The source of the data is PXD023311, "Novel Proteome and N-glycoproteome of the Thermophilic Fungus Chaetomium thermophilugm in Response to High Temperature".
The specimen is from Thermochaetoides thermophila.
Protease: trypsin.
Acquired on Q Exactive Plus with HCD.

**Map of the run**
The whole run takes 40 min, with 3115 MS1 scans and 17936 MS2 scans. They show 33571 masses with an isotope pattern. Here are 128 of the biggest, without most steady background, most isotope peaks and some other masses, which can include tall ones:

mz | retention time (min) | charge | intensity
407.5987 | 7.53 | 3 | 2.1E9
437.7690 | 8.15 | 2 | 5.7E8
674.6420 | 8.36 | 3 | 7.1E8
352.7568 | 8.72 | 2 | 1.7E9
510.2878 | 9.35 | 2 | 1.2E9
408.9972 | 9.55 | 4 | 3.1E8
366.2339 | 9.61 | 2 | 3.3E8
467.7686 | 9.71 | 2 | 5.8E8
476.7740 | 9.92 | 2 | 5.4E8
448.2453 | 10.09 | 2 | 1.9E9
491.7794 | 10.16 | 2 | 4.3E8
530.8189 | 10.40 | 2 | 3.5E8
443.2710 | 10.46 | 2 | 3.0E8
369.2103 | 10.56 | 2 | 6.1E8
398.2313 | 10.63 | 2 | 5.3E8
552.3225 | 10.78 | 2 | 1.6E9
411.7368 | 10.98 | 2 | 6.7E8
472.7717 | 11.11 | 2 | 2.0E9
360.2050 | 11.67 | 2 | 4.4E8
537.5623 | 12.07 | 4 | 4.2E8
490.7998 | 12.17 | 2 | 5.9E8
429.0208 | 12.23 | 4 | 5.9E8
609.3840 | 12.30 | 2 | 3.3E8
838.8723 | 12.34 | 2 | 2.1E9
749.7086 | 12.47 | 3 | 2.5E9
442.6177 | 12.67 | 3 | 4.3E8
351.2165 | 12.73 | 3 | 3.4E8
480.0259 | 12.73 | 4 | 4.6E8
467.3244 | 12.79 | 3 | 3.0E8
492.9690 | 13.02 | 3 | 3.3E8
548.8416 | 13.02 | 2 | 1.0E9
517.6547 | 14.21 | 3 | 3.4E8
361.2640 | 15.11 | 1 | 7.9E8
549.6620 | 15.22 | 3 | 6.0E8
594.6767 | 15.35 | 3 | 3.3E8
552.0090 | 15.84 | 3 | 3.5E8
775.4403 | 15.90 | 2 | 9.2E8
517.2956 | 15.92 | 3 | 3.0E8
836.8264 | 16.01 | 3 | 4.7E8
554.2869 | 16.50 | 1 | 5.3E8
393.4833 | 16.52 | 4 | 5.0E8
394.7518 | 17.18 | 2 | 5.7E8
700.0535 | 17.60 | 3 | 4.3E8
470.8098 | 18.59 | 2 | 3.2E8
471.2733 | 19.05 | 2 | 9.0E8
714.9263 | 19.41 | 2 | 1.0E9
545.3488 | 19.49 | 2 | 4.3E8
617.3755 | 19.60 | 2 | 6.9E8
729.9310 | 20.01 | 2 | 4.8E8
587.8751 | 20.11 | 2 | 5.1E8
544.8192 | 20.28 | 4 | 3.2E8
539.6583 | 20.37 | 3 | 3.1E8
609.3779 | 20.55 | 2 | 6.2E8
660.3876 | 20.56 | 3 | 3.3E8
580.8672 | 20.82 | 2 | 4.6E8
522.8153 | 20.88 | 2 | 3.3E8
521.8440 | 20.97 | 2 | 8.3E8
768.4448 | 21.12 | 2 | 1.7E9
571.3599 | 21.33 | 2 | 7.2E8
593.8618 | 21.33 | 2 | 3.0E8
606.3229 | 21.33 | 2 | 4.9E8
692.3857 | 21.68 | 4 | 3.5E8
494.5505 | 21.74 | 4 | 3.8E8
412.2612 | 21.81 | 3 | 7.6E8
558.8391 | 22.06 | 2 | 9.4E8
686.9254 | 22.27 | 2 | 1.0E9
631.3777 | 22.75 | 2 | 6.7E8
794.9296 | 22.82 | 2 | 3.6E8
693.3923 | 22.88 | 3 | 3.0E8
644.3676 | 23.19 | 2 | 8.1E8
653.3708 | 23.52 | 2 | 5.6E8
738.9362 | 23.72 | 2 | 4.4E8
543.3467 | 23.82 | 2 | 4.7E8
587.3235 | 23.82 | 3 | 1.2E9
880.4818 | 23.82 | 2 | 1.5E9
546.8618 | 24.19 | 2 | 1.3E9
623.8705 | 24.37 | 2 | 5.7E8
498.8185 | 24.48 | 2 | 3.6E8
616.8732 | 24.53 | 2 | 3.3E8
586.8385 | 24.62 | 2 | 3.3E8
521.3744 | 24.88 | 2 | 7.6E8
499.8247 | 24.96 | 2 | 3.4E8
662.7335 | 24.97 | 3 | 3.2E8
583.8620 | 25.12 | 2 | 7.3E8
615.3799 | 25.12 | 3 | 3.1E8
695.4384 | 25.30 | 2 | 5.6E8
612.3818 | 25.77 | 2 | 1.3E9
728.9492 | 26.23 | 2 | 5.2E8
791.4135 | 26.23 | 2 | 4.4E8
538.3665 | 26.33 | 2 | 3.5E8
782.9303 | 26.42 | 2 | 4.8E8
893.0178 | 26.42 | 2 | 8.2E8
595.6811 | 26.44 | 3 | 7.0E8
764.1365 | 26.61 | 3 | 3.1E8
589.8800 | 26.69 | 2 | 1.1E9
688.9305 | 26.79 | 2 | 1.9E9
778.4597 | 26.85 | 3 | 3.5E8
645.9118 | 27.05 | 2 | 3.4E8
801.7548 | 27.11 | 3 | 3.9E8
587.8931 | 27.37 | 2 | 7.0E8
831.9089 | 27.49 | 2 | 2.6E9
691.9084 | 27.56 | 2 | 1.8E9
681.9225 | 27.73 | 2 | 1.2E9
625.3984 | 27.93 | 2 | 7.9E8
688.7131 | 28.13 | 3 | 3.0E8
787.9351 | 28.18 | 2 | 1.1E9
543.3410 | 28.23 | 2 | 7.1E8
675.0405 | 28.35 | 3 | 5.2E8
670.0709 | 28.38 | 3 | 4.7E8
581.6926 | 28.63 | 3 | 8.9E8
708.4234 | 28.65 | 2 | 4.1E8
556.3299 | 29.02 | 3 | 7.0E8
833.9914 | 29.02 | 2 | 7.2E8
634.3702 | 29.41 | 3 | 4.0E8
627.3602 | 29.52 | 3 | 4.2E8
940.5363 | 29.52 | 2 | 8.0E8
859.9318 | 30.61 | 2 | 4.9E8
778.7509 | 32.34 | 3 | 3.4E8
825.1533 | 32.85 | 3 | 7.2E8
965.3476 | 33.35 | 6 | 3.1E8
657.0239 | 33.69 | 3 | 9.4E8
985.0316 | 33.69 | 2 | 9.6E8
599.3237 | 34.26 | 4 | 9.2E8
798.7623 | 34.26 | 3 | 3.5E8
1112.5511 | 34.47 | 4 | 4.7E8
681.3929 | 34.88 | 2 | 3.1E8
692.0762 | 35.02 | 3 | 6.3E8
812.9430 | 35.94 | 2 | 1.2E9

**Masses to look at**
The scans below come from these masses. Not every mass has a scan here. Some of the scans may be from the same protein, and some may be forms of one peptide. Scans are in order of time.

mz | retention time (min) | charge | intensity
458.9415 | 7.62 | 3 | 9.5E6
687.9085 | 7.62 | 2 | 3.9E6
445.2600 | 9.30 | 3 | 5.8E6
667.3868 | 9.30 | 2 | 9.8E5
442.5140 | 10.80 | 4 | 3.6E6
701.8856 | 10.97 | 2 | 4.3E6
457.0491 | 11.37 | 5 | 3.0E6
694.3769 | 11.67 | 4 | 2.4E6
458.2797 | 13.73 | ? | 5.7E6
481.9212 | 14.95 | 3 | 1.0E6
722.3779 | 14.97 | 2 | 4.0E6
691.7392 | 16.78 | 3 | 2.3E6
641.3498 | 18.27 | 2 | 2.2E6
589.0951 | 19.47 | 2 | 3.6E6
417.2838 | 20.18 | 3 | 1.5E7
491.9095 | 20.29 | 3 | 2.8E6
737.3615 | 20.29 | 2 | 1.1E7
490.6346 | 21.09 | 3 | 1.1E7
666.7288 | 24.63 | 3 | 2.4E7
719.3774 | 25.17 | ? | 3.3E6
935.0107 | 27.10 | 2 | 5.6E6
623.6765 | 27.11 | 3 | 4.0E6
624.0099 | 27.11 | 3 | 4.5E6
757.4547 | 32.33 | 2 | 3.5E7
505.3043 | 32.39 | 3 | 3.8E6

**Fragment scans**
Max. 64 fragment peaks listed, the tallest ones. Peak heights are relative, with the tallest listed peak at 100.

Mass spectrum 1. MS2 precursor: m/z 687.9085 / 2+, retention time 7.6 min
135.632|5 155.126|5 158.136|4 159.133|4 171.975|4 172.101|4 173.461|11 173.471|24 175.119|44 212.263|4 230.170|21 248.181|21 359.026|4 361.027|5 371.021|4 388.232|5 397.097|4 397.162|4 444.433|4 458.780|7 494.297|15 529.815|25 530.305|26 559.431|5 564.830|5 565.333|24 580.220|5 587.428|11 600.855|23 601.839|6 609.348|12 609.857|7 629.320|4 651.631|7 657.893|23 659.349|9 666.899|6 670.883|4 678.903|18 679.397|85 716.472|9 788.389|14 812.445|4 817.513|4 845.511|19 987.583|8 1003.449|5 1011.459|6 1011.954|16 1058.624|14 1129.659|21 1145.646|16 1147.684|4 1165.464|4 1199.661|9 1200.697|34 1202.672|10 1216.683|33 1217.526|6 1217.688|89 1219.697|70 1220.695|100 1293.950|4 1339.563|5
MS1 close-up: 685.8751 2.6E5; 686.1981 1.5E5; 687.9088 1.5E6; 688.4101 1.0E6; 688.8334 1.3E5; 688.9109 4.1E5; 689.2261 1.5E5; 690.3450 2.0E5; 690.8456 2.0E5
Peptide call: (tmt)-K(tmt)EEAAAAAR, very strong, 99%
Fragment ions: y1+ (175.119) | intact tag (230.170) | y4+ (388.232) | b4++ (458.780) | b5++ (494.297) | b6++ (529.815) | y6+ (530.305) | a1+ (559.431) | b7++ (565.333) | b1+ (587.428) | b8++ (600.855) | y7+ (659.349) | precursor-H2O++ (678.903) | precursor-NH3++ (679.397) | b2+ (716.472) | y8+ (788.389) | a3+ (817.513) | b3+ (845.511) | b5+ (987.583) | b6+ (1058.624) | b7+ (1129.659) | b8+ (1200.697)

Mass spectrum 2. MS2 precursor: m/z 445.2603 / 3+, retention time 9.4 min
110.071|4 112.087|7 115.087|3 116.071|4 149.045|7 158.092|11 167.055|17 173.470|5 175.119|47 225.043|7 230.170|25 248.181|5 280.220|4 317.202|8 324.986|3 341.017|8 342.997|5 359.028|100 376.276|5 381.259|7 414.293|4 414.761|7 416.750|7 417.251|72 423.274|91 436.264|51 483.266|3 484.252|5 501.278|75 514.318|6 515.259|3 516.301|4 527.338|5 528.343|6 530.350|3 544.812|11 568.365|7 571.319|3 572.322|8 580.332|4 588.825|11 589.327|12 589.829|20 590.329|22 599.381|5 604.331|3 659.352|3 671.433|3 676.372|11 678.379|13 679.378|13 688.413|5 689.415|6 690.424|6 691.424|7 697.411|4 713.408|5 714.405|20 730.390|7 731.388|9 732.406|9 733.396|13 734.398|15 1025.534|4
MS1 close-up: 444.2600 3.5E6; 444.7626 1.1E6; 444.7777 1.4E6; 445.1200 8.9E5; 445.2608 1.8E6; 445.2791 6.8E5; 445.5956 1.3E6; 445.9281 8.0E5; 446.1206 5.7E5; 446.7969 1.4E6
Peptide call: (tmt)-K(tmt)MDPTGAR, very strong, 98%
Fragment ions: Imm-R-NH3 (112.087) | y1-NH3+ (158.092) | y1+ (175.119) | intact tag (230.170) | b3++ (417.251) | y5-H2O+ (483.266) | y5-NH3+ (484.252) | y5+ (501.278) | b5++ (516.301) | b6++ (544.812) | b7++ (580.332)

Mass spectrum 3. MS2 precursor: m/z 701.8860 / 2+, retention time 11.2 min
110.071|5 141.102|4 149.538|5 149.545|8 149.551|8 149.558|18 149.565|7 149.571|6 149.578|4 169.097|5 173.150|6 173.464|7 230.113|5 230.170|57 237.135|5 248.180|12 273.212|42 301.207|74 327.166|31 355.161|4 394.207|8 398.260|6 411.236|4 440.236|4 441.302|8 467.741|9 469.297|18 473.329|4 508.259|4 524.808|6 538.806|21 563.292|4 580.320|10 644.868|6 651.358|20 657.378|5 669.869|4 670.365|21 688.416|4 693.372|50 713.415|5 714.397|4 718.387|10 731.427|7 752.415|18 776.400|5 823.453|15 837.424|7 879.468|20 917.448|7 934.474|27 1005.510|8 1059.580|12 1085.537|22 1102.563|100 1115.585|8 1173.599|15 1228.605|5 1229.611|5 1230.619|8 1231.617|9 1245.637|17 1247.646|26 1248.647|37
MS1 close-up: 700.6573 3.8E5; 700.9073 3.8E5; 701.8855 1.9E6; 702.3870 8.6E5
Peptide call: (tmt)-APAPGEAPRPPN, very strong, 99%
Fragment ions: int PA-CO (141.102) | int PA (169.097) | y2+ (230.113) | intact tag (230.170) | a1+ (273.212) | b1+ (301.207) | y3+ (327.166) | int APGE (355.161) | b2+ (398.260) | a3+ (441.302) | y9++ (467.741) | b3+ (469.297) | b9++ (538.806) | y5-NH3+ (563.292) | y5+ (580.320) | y6+ (651.358) | precursor-NH3++ (693.372) | b6+ (752.415) | b7+ (823.453) | y8+ (837.424) | y9-NH3+ (917.448) | y9+ (934.474) | y10+ (1005.510) | b9-NH3+ (1059.580) | y11-NH3+ (1085.537) | y11+ (1102.563)

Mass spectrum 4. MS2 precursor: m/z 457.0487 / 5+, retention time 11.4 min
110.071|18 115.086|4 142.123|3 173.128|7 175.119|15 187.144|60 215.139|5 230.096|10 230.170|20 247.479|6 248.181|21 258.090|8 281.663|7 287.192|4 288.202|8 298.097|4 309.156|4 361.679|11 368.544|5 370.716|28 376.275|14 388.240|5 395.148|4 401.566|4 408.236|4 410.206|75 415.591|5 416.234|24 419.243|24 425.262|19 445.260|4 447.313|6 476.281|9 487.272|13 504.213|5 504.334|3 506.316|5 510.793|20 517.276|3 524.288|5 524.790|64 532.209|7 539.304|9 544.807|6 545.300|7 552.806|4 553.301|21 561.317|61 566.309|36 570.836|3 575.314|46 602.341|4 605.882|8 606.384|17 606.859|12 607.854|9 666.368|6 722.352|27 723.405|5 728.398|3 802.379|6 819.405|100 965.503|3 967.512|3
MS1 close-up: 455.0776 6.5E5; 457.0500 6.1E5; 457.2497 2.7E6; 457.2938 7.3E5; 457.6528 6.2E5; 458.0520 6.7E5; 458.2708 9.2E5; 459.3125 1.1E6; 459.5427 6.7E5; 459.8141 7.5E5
Peptide call: (tmt)-GEAPRPPNTVTIPC(cam)HHIR, very strong, 99%
Fragment ions: Imm-H (110.071) | y1+ (175.119) | int TI-CO (187.144) | int TI (215.139) | int PC(cam)-CO (230.096) | intact tag (230.170) | int PC(cam) (258.090) | y4++ (281.663) | b1+ (287.192) | y2+ (288.202) | int C(cam)H (298.097) | int PPN (309.156) | y5++ (361.679) | b5++ (370.716) | a2+ (388.240) | int PC(cam)H (395.148) | y3-NH3+ (408.236) | y6++ (410.206) | b2+ (416.234) | b6++ (419.243) | y3+ (425.262) | b3+ (487.272) | y8++ (517.276) | b8++ (524.790) | int PC(cam)HH (532.209) | y4-NH3+ (545.300) | b4-H2O+ (566.309) | b9++ (575.314) | b11-H2O++ (666.368) | y5+ (722.352) | b5-NH3+ (723.405) | y6-NH3+ (802.379) | y6+ (819.405)

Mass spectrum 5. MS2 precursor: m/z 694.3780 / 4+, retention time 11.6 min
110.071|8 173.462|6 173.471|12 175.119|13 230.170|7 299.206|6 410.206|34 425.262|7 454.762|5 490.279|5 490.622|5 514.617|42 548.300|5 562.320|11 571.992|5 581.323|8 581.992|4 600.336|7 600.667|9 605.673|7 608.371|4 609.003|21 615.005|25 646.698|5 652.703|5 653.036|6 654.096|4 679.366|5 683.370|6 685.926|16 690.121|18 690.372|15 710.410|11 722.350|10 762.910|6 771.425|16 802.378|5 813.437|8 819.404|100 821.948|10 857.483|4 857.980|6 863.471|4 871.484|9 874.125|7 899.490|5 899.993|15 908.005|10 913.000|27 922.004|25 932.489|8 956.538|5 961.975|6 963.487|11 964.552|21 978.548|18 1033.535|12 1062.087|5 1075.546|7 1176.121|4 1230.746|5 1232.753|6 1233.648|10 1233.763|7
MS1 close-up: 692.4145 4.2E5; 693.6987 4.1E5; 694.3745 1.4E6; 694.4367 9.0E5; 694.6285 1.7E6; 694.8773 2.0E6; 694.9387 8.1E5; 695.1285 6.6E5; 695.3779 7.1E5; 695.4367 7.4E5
Compared with scan 4, this peptide measures about 493.28 Da heavier. Recurring here: scan 4's y1+, y3+, y5+, y6+ and y6++. Shifted by that mass, divided by the ion's charge: scan 4's b8++ to 771.425 (b13++ here), b9++ to 821.948 (b14++ here).
Peptide call: (tmt)-RAPAPGEAPRPPN(deam)TVTIPC(cam)HHIR, strong, 95%
Fragment ions: Imm-H (110.071) | y1+ (175.119) | intact tag (230.170) | y6++ (410.206) | y3+ (425.262) | b7++ (454.762) | b8++ (490.279) | b13+++ (514.617) | b14+++ (548.300) | y4+ (562.320) | b15+++ (581.323) | b4-NH3+ (608.371) | b16+++ (615.005) | b17+++ (652.703) | b17+++ isotope (653.036) | precursor-NH3++++ (690.121) | precursor-NH3++++ isotope (690.372) | y5+ (722.350) | b13-NH3++ (762.910) | b13++ (771.425) | y6-NH3+ (802.378) | b14-NH3++ (813.437) | y6+ (819.404) | b14++ (821.948) | b15++ (871.484) | b16-H2O++ (913.000) | b16++ (922.004) | y7+ (932.489) | b17++ (978.548) | y8+ (1033.535) | y19++ (1075.546) | y10+ (1233.648)

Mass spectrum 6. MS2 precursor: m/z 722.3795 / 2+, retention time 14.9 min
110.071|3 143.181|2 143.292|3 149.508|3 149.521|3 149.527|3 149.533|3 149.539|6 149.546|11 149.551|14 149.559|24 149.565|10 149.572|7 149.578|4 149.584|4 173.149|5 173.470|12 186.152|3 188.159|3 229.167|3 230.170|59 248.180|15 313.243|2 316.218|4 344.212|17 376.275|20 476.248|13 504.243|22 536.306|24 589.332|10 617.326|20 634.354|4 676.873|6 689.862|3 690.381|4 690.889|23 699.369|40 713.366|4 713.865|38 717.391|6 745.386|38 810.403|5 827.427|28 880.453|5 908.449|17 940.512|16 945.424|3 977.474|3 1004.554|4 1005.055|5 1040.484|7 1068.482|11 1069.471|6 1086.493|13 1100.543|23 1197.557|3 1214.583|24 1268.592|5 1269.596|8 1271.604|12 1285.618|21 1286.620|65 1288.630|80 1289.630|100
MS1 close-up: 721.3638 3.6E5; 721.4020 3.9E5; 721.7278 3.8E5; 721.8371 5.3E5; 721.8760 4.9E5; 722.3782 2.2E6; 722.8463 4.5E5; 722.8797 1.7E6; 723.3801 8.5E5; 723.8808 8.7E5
Peptide call: (tmt)-NC(cam)LQYC(cam)K(tmt), very strong, 99%
Fragment ions: intact tag (230.170) | a1+ (316.218) | b1+ (344.212) | y1+ (376.275) | a2+ (476.248) | b2+ (504.243) | y2+ (536.306) | a3+ (589.332) | b3+ (617.326) | y3+ (699.369) | precursor-H2O++ (713.366) | precursor-NH3++ (713.865) | a4+ (717.391) | b4+ (745.386) | y4-NH3+ (810.403) | y4+ (827.427) | a5+ (880.453) | b5+ (908.449) | y5+ (940.512) | a6+ (1040.484) | b6+ (1068.482) | y6+ (1100.543)

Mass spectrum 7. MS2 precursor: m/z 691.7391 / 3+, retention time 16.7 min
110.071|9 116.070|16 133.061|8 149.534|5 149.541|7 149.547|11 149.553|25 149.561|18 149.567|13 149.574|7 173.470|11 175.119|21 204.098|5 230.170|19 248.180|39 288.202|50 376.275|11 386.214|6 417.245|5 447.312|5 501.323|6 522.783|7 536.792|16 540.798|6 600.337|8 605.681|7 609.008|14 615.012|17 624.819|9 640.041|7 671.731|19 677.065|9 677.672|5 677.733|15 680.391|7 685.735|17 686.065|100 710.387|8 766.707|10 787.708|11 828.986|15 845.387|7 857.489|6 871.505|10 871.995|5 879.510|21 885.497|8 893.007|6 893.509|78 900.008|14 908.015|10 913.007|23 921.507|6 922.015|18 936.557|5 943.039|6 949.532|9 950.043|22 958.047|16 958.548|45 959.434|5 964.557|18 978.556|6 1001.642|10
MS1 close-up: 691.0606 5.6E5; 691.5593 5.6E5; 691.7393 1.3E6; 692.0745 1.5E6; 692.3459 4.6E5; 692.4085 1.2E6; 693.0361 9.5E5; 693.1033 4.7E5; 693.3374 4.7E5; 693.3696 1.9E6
Peptide call: (tmt)-K(tmt)TLAEIQREEELR, weak, 50%
Fragment ions: y1+ (175.119) | intact tag (230.170) | y2+ (288.202) | y3+ (417.245) | b5++ (501.323) | y8++ (536.792) | precursor-H2O+++ (685.735) | precursor-NH3+++ (686.065) | b10++ (828.986) | b11++ (893.509) | b12++ (950.043) | b5+ (1001.642)

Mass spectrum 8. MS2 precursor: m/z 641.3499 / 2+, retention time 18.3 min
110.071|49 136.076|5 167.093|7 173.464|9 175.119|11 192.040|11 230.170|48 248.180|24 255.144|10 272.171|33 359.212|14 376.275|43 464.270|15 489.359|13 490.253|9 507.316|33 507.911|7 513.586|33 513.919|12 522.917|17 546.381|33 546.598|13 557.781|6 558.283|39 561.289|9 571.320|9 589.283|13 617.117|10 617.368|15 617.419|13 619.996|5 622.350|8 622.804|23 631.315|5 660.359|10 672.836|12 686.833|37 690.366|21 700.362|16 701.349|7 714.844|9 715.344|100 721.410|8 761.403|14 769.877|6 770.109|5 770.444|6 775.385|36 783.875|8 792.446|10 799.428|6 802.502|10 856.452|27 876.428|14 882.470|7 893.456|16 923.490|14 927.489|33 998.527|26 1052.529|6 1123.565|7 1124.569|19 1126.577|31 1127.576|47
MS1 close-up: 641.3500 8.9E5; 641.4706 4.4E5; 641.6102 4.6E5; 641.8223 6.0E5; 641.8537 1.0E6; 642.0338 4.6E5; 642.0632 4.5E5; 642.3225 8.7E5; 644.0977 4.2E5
Peptide call: (tmt)-EMAVDMK(tmt), very strong, 99%
Fragment ions: intact tag (230.170) | b1+ (359.212) | y1+ (376.275) | b2+ (490.253) | y2+ (507.316) | b3+ (561.289) | b4+ (660.359) | y4+ (721.410) | b5+ (775.385) | y5+ (792.446) | y6+ (923.490)

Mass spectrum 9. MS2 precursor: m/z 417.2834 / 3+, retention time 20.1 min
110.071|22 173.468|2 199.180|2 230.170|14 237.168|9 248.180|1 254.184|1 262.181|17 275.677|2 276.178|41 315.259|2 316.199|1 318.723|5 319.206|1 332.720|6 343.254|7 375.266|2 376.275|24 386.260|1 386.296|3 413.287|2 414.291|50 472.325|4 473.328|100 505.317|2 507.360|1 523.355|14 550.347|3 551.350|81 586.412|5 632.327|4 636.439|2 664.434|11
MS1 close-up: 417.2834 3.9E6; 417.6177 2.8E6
Peptide call: (tmt)-LAHLIPK(tmt), very strong, 99%
Fragment ions: Imm-H (110.071) | intact tag (230.170) | y2++ (237.168) | b3++ (276.178) | a1+ (315.259) | b4++ (332.720) | b1+ (343.254) | y1+ (376.275) | a2+ (386.296) | b2+ (414.291) | y2+ (473.328) | a3+ (523.355) | b3+ (551.350) | y3+ (586.412) | a4+ (636.439) | b4+ (664.434)

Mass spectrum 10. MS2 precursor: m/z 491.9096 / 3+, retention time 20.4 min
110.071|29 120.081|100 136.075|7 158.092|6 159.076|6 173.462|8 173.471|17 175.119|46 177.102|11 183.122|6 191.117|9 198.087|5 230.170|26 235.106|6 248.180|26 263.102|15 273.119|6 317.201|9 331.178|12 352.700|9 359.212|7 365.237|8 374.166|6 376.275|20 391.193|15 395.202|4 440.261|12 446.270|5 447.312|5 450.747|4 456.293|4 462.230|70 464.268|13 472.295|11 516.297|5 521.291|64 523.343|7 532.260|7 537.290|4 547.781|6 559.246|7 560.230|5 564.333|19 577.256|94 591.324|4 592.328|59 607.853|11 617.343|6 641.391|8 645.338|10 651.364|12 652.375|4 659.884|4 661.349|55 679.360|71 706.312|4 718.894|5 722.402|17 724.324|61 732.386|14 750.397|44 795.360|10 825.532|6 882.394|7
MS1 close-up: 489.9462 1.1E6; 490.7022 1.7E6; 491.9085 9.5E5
Peptide call: (tmt)-SFGASAFDATDR, very strong, 99%
Fragment ions: Imm-F (120.081) | y1-NH3+ (158.092) | int AS (159.076) | y1+ (175.119) | intact tag (230.170) | int FD-CO (235.106) | int FD (263.102) | y2-NH3+ (273.119) | b1+ (317.201) | y3-NH3+ (374.166) | y3+ (391.193) | y4+ (462.230) | b2+ (464.268) | b3+ (521.291) | y5-H2O+ (559.246) | y5-NH3+ (560.230) | a4+ (564.333) | y5+ (577.256) | b4+ (592.328) | a5+ (651.364) | b5-H2O+ (661.349) | b5+ (679.360) | y6-H2O+ (706.312) | a6+ (722.402) | y6+ (724.324) | b6-H2O+ (732.386) | b6+ (750.397) | y7+ (795.360) | y8+ (882.394)

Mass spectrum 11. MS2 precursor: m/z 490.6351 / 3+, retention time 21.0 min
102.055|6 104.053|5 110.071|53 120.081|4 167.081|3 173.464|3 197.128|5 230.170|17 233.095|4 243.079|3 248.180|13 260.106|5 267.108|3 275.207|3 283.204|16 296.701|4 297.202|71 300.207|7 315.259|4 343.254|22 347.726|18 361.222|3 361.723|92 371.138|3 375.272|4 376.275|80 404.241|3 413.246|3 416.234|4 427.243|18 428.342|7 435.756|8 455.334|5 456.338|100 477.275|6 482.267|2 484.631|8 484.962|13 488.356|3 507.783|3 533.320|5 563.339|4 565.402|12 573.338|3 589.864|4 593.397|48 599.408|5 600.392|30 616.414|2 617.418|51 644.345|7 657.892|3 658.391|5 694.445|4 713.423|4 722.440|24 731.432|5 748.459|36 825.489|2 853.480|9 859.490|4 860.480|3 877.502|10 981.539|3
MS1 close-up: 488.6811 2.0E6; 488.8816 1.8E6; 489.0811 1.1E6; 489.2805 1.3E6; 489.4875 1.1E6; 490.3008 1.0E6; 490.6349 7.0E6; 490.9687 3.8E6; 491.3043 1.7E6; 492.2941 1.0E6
Peptide call: (tmt)-LLHEMQIK(tmt), very strong, 99%
Fragment ions: Imm-E (102.055) | Imm-M (104.053) | Imm-H (110.071) | intact tag (230.170) | int MQ (260.106) | int HE (267.108) | b3++ (297.202) | a1+ (315.259) | b1+ (343.254) | b4++ (361.723) | y1+ (376.275) | b5++ (427.243) | a2+ (428.342) | b2+ (456.338) | b6-H2O++ (482.267) | precursor-H2O+++ (484.631) | precursor-NH3+++ (484.962) | y6++ (507.783) | a3+ (565.402) | b3+ (593.397) | y3-H2O+ (599.408) | y3-NH3+ (600.392) | y3+ (617.418) | a4+ (694.445) | b4+ (722.440) | y4-NH3+ (731.432) | y4+ (748.459) | a5+ (825.489) | b5+ (853.480) | y5-H2O+ (859.490) | y5-NH3+ (860.480) | y5+ (877.502) | b6+ (981.539)

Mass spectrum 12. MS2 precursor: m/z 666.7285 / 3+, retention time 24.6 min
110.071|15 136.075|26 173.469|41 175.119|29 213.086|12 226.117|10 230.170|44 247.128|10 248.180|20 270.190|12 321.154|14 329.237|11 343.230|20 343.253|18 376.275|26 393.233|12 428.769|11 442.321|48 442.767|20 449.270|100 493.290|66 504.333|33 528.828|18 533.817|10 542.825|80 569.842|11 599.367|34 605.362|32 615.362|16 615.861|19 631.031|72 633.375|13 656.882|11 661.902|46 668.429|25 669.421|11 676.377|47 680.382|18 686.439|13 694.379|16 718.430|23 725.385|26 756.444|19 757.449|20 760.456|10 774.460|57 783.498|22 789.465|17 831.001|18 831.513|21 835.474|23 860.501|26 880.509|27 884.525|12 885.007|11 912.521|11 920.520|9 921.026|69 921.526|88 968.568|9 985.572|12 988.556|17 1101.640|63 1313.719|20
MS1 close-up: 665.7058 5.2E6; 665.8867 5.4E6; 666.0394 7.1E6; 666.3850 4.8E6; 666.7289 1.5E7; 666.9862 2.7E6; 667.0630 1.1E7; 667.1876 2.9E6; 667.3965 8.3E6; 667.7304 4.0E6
Peptide call: (tmt)-VLSRPDIQALPQIYR, very strong, 99%
Fragment ions: Imm-Y (136.075) | y1+ (175.119) | int PD (213.086) | int PQ (226.117) | intact tag (230.170) | y2-NH3+ (321.154) | b1+ (329.237) | b4++ (343.230) | b2+ (442.321) | b6++ (449.270) | b8++ (569.842) | b9++ (605.362) | b10++ (661.902) | b4-NH3+ (668.429) | y5+ (676.377) | b12++ (774.460) | y6+ (789.465) | b13++ (831.001) | y14++ (835.474) | y7+ (860.501) | b6-NH3+ (880.509) | y8+ (988.556) | y9+ (1101.640) | y11+ (1313.719)

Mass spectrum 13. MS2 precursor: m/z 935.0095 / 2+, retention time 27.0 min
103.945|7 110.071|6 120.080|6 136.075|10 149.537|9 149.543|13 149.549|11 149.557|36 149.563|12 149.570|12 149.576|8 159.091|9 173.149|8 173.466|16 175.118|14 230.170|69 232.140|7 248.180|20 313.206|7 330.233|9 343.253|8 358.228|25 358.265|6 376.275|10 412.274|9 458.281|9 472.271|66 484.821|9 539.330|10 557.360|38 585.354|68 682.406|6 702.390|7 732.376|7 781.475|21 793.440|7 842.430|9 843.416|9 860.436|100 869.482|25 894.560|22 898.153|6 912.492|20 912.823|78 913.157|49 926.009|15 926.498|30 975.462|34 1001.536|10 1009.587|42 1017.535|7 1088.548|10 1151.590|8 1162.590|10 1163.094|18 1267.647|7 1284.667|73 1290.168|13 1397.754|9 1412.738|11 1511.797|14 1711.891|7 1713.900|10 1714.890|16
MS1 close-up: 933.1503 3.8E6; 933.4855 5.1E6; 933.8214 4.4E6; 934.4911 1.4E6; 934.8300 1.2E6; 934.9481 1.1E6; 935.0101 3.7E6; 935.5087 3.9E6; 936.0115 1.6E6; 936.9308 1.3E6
Peptide call: (tmt)-QNLPVIDQSNLWGR, very strong, 99%
Fragment ions: Imm-W (159.091) | y1+ (175.118) | intact tag (230.170) | y2+ (232.140) | a1+ (330.233) | b1+ (358.228) | b2+ (472.271) | a3+ (557.360) | b3+ (585.354) | b4+ (682.406) | y6+ (732.376) | b5+ (781.475) | y7-H2O+ (842.430) | y7-NH3+ (843.416) | y7+ (860.436) | b6+ (894.560) | precursor-H2O++ (926.009) | precursor-NH3++ (926.498) | y8+ (975.462) | b7+ (1009.587) | y9+ (1088.548) | y11-NH3+ (1267.647) | y11+ (1284.667) | y12+ (1397.754) | y13+ (1511.797)

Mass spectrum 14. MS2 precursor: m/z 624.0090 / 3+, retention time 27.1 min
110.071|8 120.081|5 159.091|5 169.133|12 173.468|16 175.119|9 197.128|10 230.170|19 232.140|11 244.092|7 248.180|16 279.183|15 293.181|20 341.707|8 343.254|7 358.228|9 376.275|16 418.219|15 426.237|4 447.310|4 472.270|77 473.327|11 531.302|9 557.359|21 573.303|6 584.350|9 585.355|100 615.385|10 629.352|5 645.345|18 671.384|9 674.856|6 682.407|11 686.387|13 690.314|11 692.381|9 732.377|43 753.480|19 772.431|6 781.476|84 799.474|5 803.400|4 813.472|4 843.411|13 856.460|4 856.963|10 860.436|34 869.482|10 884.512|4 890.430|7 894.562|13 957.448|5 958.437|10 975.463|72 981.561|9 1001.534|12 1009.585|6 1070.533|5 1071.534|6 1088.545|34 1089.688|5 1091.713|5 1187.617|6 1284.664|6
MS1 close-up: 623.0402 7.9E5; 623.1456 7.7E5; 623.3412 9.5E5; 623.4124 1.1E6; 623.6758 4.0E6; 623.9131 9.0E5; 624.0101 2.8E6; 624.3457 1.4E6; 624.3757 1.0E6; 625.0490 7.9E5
Peptide call: (tmt)-QNLPVIDQSNLWGR via the M+1 peak, very strong, 99%
Fragment ions: Imm-W (159.091) | int PV-CO (169.133) | y1+ (175.119) | int PV (197.128) | intact tag (230.170) | y2+ (232.140) | int DQ (244.092) | b1+ (358.228) | y3+ (418.219) | b2+ (472.270) | y4+ (531.302) | a3+ (557.359) | b3+ (585.355) | y5+ (645.345) | b4+ (682.407) | y6+ (732.377) | a5+ (753.480) | b5+ (781.476) | y7-NH3+ (843.411) | y7+ (860.436) | b6+ (894.562) | y8-H2O+ (957.448) | y8-NH3+ (958.437) | y8+ (975.463) | b7+ (1009.585) | y9-H2O+ (1070.533) | y9-H2O+ isotope (1071.534) | y9+ (1088.545) | y10+ (1187.617) | y11+ (1284.664)

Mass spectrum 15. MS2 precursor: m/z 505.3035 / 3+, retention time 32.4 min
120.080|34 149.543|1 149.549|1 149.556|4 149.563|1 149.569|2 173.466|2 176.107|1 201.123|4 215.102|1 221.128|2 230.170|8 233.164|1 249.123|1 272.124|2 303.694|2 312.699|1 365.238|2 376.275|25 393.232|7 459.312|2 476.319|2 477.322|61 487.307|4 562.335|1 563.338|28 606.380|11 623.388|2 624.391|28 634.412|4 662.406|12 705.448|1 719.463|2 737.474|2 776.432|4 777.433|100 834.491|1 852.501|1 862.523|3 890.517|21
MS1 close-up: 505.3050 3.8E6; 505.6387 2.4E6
Peptide call: (tmt)-YLGVDLFTK(tmt), very strong, 99%
Fragment ions: Imm-F (120.080) | int VD (215.102) | int FT-CO (221.128) | intact tag (230.170) | int FT (249.123) | int GVD (272.124) | y3-H2O++ (303.694) | y3++ (312.699) | a1+ (365.238) | y1+ (376.275) | b1+ (393.232) | y2-H2O+ (459.312) | y2+ (477.322) | b3+ (563.338) | y3-H2O+ (606.380) | y3+ (624.391) | a4+ (634.412) | b4+ (662.406) | y4-H2O+ (719.463) | y4+ (737.474) | b5+ (777.433) | y5-H2O+ (834.491) | y5+ (852.501) | a6+ (862.523) | b6+ (890.517)

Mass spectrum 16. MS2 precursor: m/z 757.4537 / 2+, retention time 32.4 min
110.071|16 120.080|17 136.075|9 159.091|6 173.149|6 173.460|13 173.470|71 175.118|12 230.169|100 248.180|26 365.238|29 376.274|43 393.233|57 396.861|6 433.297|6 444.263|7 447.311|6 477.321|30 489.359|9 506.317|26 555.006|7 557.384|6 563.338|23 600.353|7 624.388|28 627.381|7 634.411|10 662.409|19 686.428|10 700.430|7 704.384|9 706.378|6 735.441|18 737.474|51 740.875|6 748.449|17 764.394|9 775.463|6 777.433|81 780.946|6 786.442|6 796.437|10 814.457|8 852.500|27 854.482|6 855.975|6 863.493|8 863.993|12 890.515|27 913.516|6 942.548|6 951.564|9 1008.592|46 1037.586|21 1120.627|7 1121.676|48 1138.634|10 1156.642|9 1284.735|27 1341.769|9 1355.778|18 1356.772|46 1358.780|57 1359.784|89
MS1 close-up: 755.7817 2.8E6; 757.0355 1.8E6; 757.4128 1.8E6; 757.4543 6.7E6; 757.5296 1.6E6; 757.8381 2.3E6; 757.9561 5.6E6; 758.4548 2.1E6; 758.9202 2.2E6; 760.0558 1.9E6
The same neutral mass as scan 15, at another charge and at about the same time. Recurring here: that scan's b4+, b5+, b6+, y1+, y2+, y3+, y4+ and y5+.
Peptide call: (tmt)-YLGVDLFTK(tmt), very strong, 99%
Fragment ions: Imm-F (120.080) | Imm-Y (136.075) | intact tag (230.169) | a1+ (365.238) | y1+ (376.274) | b1+ (393.233) | y2+ (477.321) | b2+ (506.317) | b3+ (563.338) | y3+ (624.388) | a4+ (634.411) | b4+ (662.409) | y4+ (737.474) | precursor-H2O++ (748.449) | b5+ (777.433) | y5+ (852.500) | b6+ (890.515) | y6+ (951.564) | y7+ (1008.592) | b7+ (1037.586) | b8-H2O+ (1120.627) | y8+ (1121.676) | b8+ (1138.634)

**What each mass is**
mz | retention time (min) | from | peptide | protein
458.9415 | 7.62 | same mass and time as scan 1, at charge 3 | (tmt)-K(tmt)EEAAAAAR | GYF domain-containing protein (G0SG34)
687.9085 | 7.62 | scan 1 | (tmt)-K(tmt)EEAAAAAR | GYF domain-containing protein (G0SG34)
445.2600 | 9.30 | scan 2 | (tmt)-K(tmt)MDPTGAR | Putative ribosomal protein (G0SHG0)
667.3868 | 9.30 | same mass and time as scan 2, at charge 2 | (tmt)-K(tmt)MDPTGAR | Putative ribosomal protein (G0SHG0)
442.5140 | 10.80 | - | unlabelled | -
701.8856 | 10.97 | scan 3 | (tmt)-APAPGEAPRPPN | Putative woronin body protein (G0S1L2)
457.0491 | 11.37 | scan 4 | (tmt)-GEAPRPPNTVTIPC(cam)HHIR | Putative woronin body protein (G0S1L2)
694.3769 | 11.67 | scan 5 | (tmt)-RAPAPGEAPRPPN(deam)TVTIPC(cam)HHIR | Putative woronin body protein (G0S1L2)
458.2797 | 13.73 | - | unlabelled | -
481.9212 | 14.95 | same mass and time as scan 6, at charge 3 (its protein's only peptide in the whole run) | (tmt)-NC(cam)LQYC(cam)K(tmt) | AP-2 complex subunit alpha (G0RY58) (rests on one peptide)
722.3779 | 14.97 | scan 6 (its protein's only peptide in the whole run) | (tmt)-NC(cam)LQYC(cam)K(tmt) | AP-2 complex subunit alpha (G0RY58) (rests on one peptide)
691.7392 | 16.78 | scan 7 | (tmt)-K(tmt)TLAEIQREEELR (uncertain) | GYF domain-containing protein (G0SG34), if the peptide is right
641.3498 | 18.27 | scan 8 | (tmt)-EMAVDMK(tmt) | Putative woronin body protein (G0S1L2)
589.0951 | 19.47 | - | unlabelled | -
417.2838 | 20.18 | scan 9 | (tmt)-LAHLIPK(tmt) | GYF domain-containing protein (G0SG34)
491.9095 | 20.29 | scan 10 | (tmt)-SFGASAFDATDR | GYF domain-containing protein (G0SG34)
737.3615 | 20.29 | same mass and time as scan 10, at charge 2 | (tmt)-SFGASAFDATDR | GYF domain-containing protein (G0SG34)
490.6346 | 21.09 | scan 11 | (tmt)-LLHEMQIK(tmt) | Putative ribosomal protein (G0SHG0)
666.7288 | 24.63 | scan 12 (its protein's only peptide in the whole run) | (tmt)-VLSRPDIQALPQIYR | Prohibitin (G0SCJ5) (rests on one peptide)
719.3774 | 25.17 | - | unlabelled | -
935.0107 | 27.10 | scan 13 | (tmt)-QNLPVIDQSNLWGR | Putative woronin body protein (G0S1L2)
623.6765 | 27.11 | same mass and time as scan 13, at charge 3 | (tmt)-QNLPVIDQSNLWGR | Putative woronin body protein (G0S1L2)
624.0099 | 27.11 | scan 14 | (tmt)-QNLPVIDQSNLWGR via the M+1 peak | Putative woronin body protein (G0S1L2)
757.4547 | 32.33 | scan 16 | (tmt)-YLGVDLFTK(tmt) | Putative woronin body protein (G0S1L2)
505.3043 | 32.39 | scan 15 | (tmt)-YLGVDLFTK(tmt) | Putative woronin body protein (G0S1L2)

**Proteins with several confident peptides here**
- Scans 1, 9 and 10: 3 peptides of GYF domain-containing protein (CTHT_0064880, G0SG34, Chaetomium thermophilum). These scans cover residues 360-366, 505-516 and 1196-1204 of its 1505 residues. Scan 7 may belong here too.
- Scans 2 and 11: 2 peptides of Putative ribosomal protein (CTHT_0069890, G0SHG0, Chaetomium thermophilum). These scans cover residues 162-177 of its 316 residues.
- Scans 3, 4, 5, 8, 13, 14, 15 and 16: 6 peptides of Putative woronin body protein (CTHT_0014000, G0S1L2, Chaetomium thermophilum). These scans cover residues 369-391, 419-427, 478-491 and 514-520 of its 527 residues.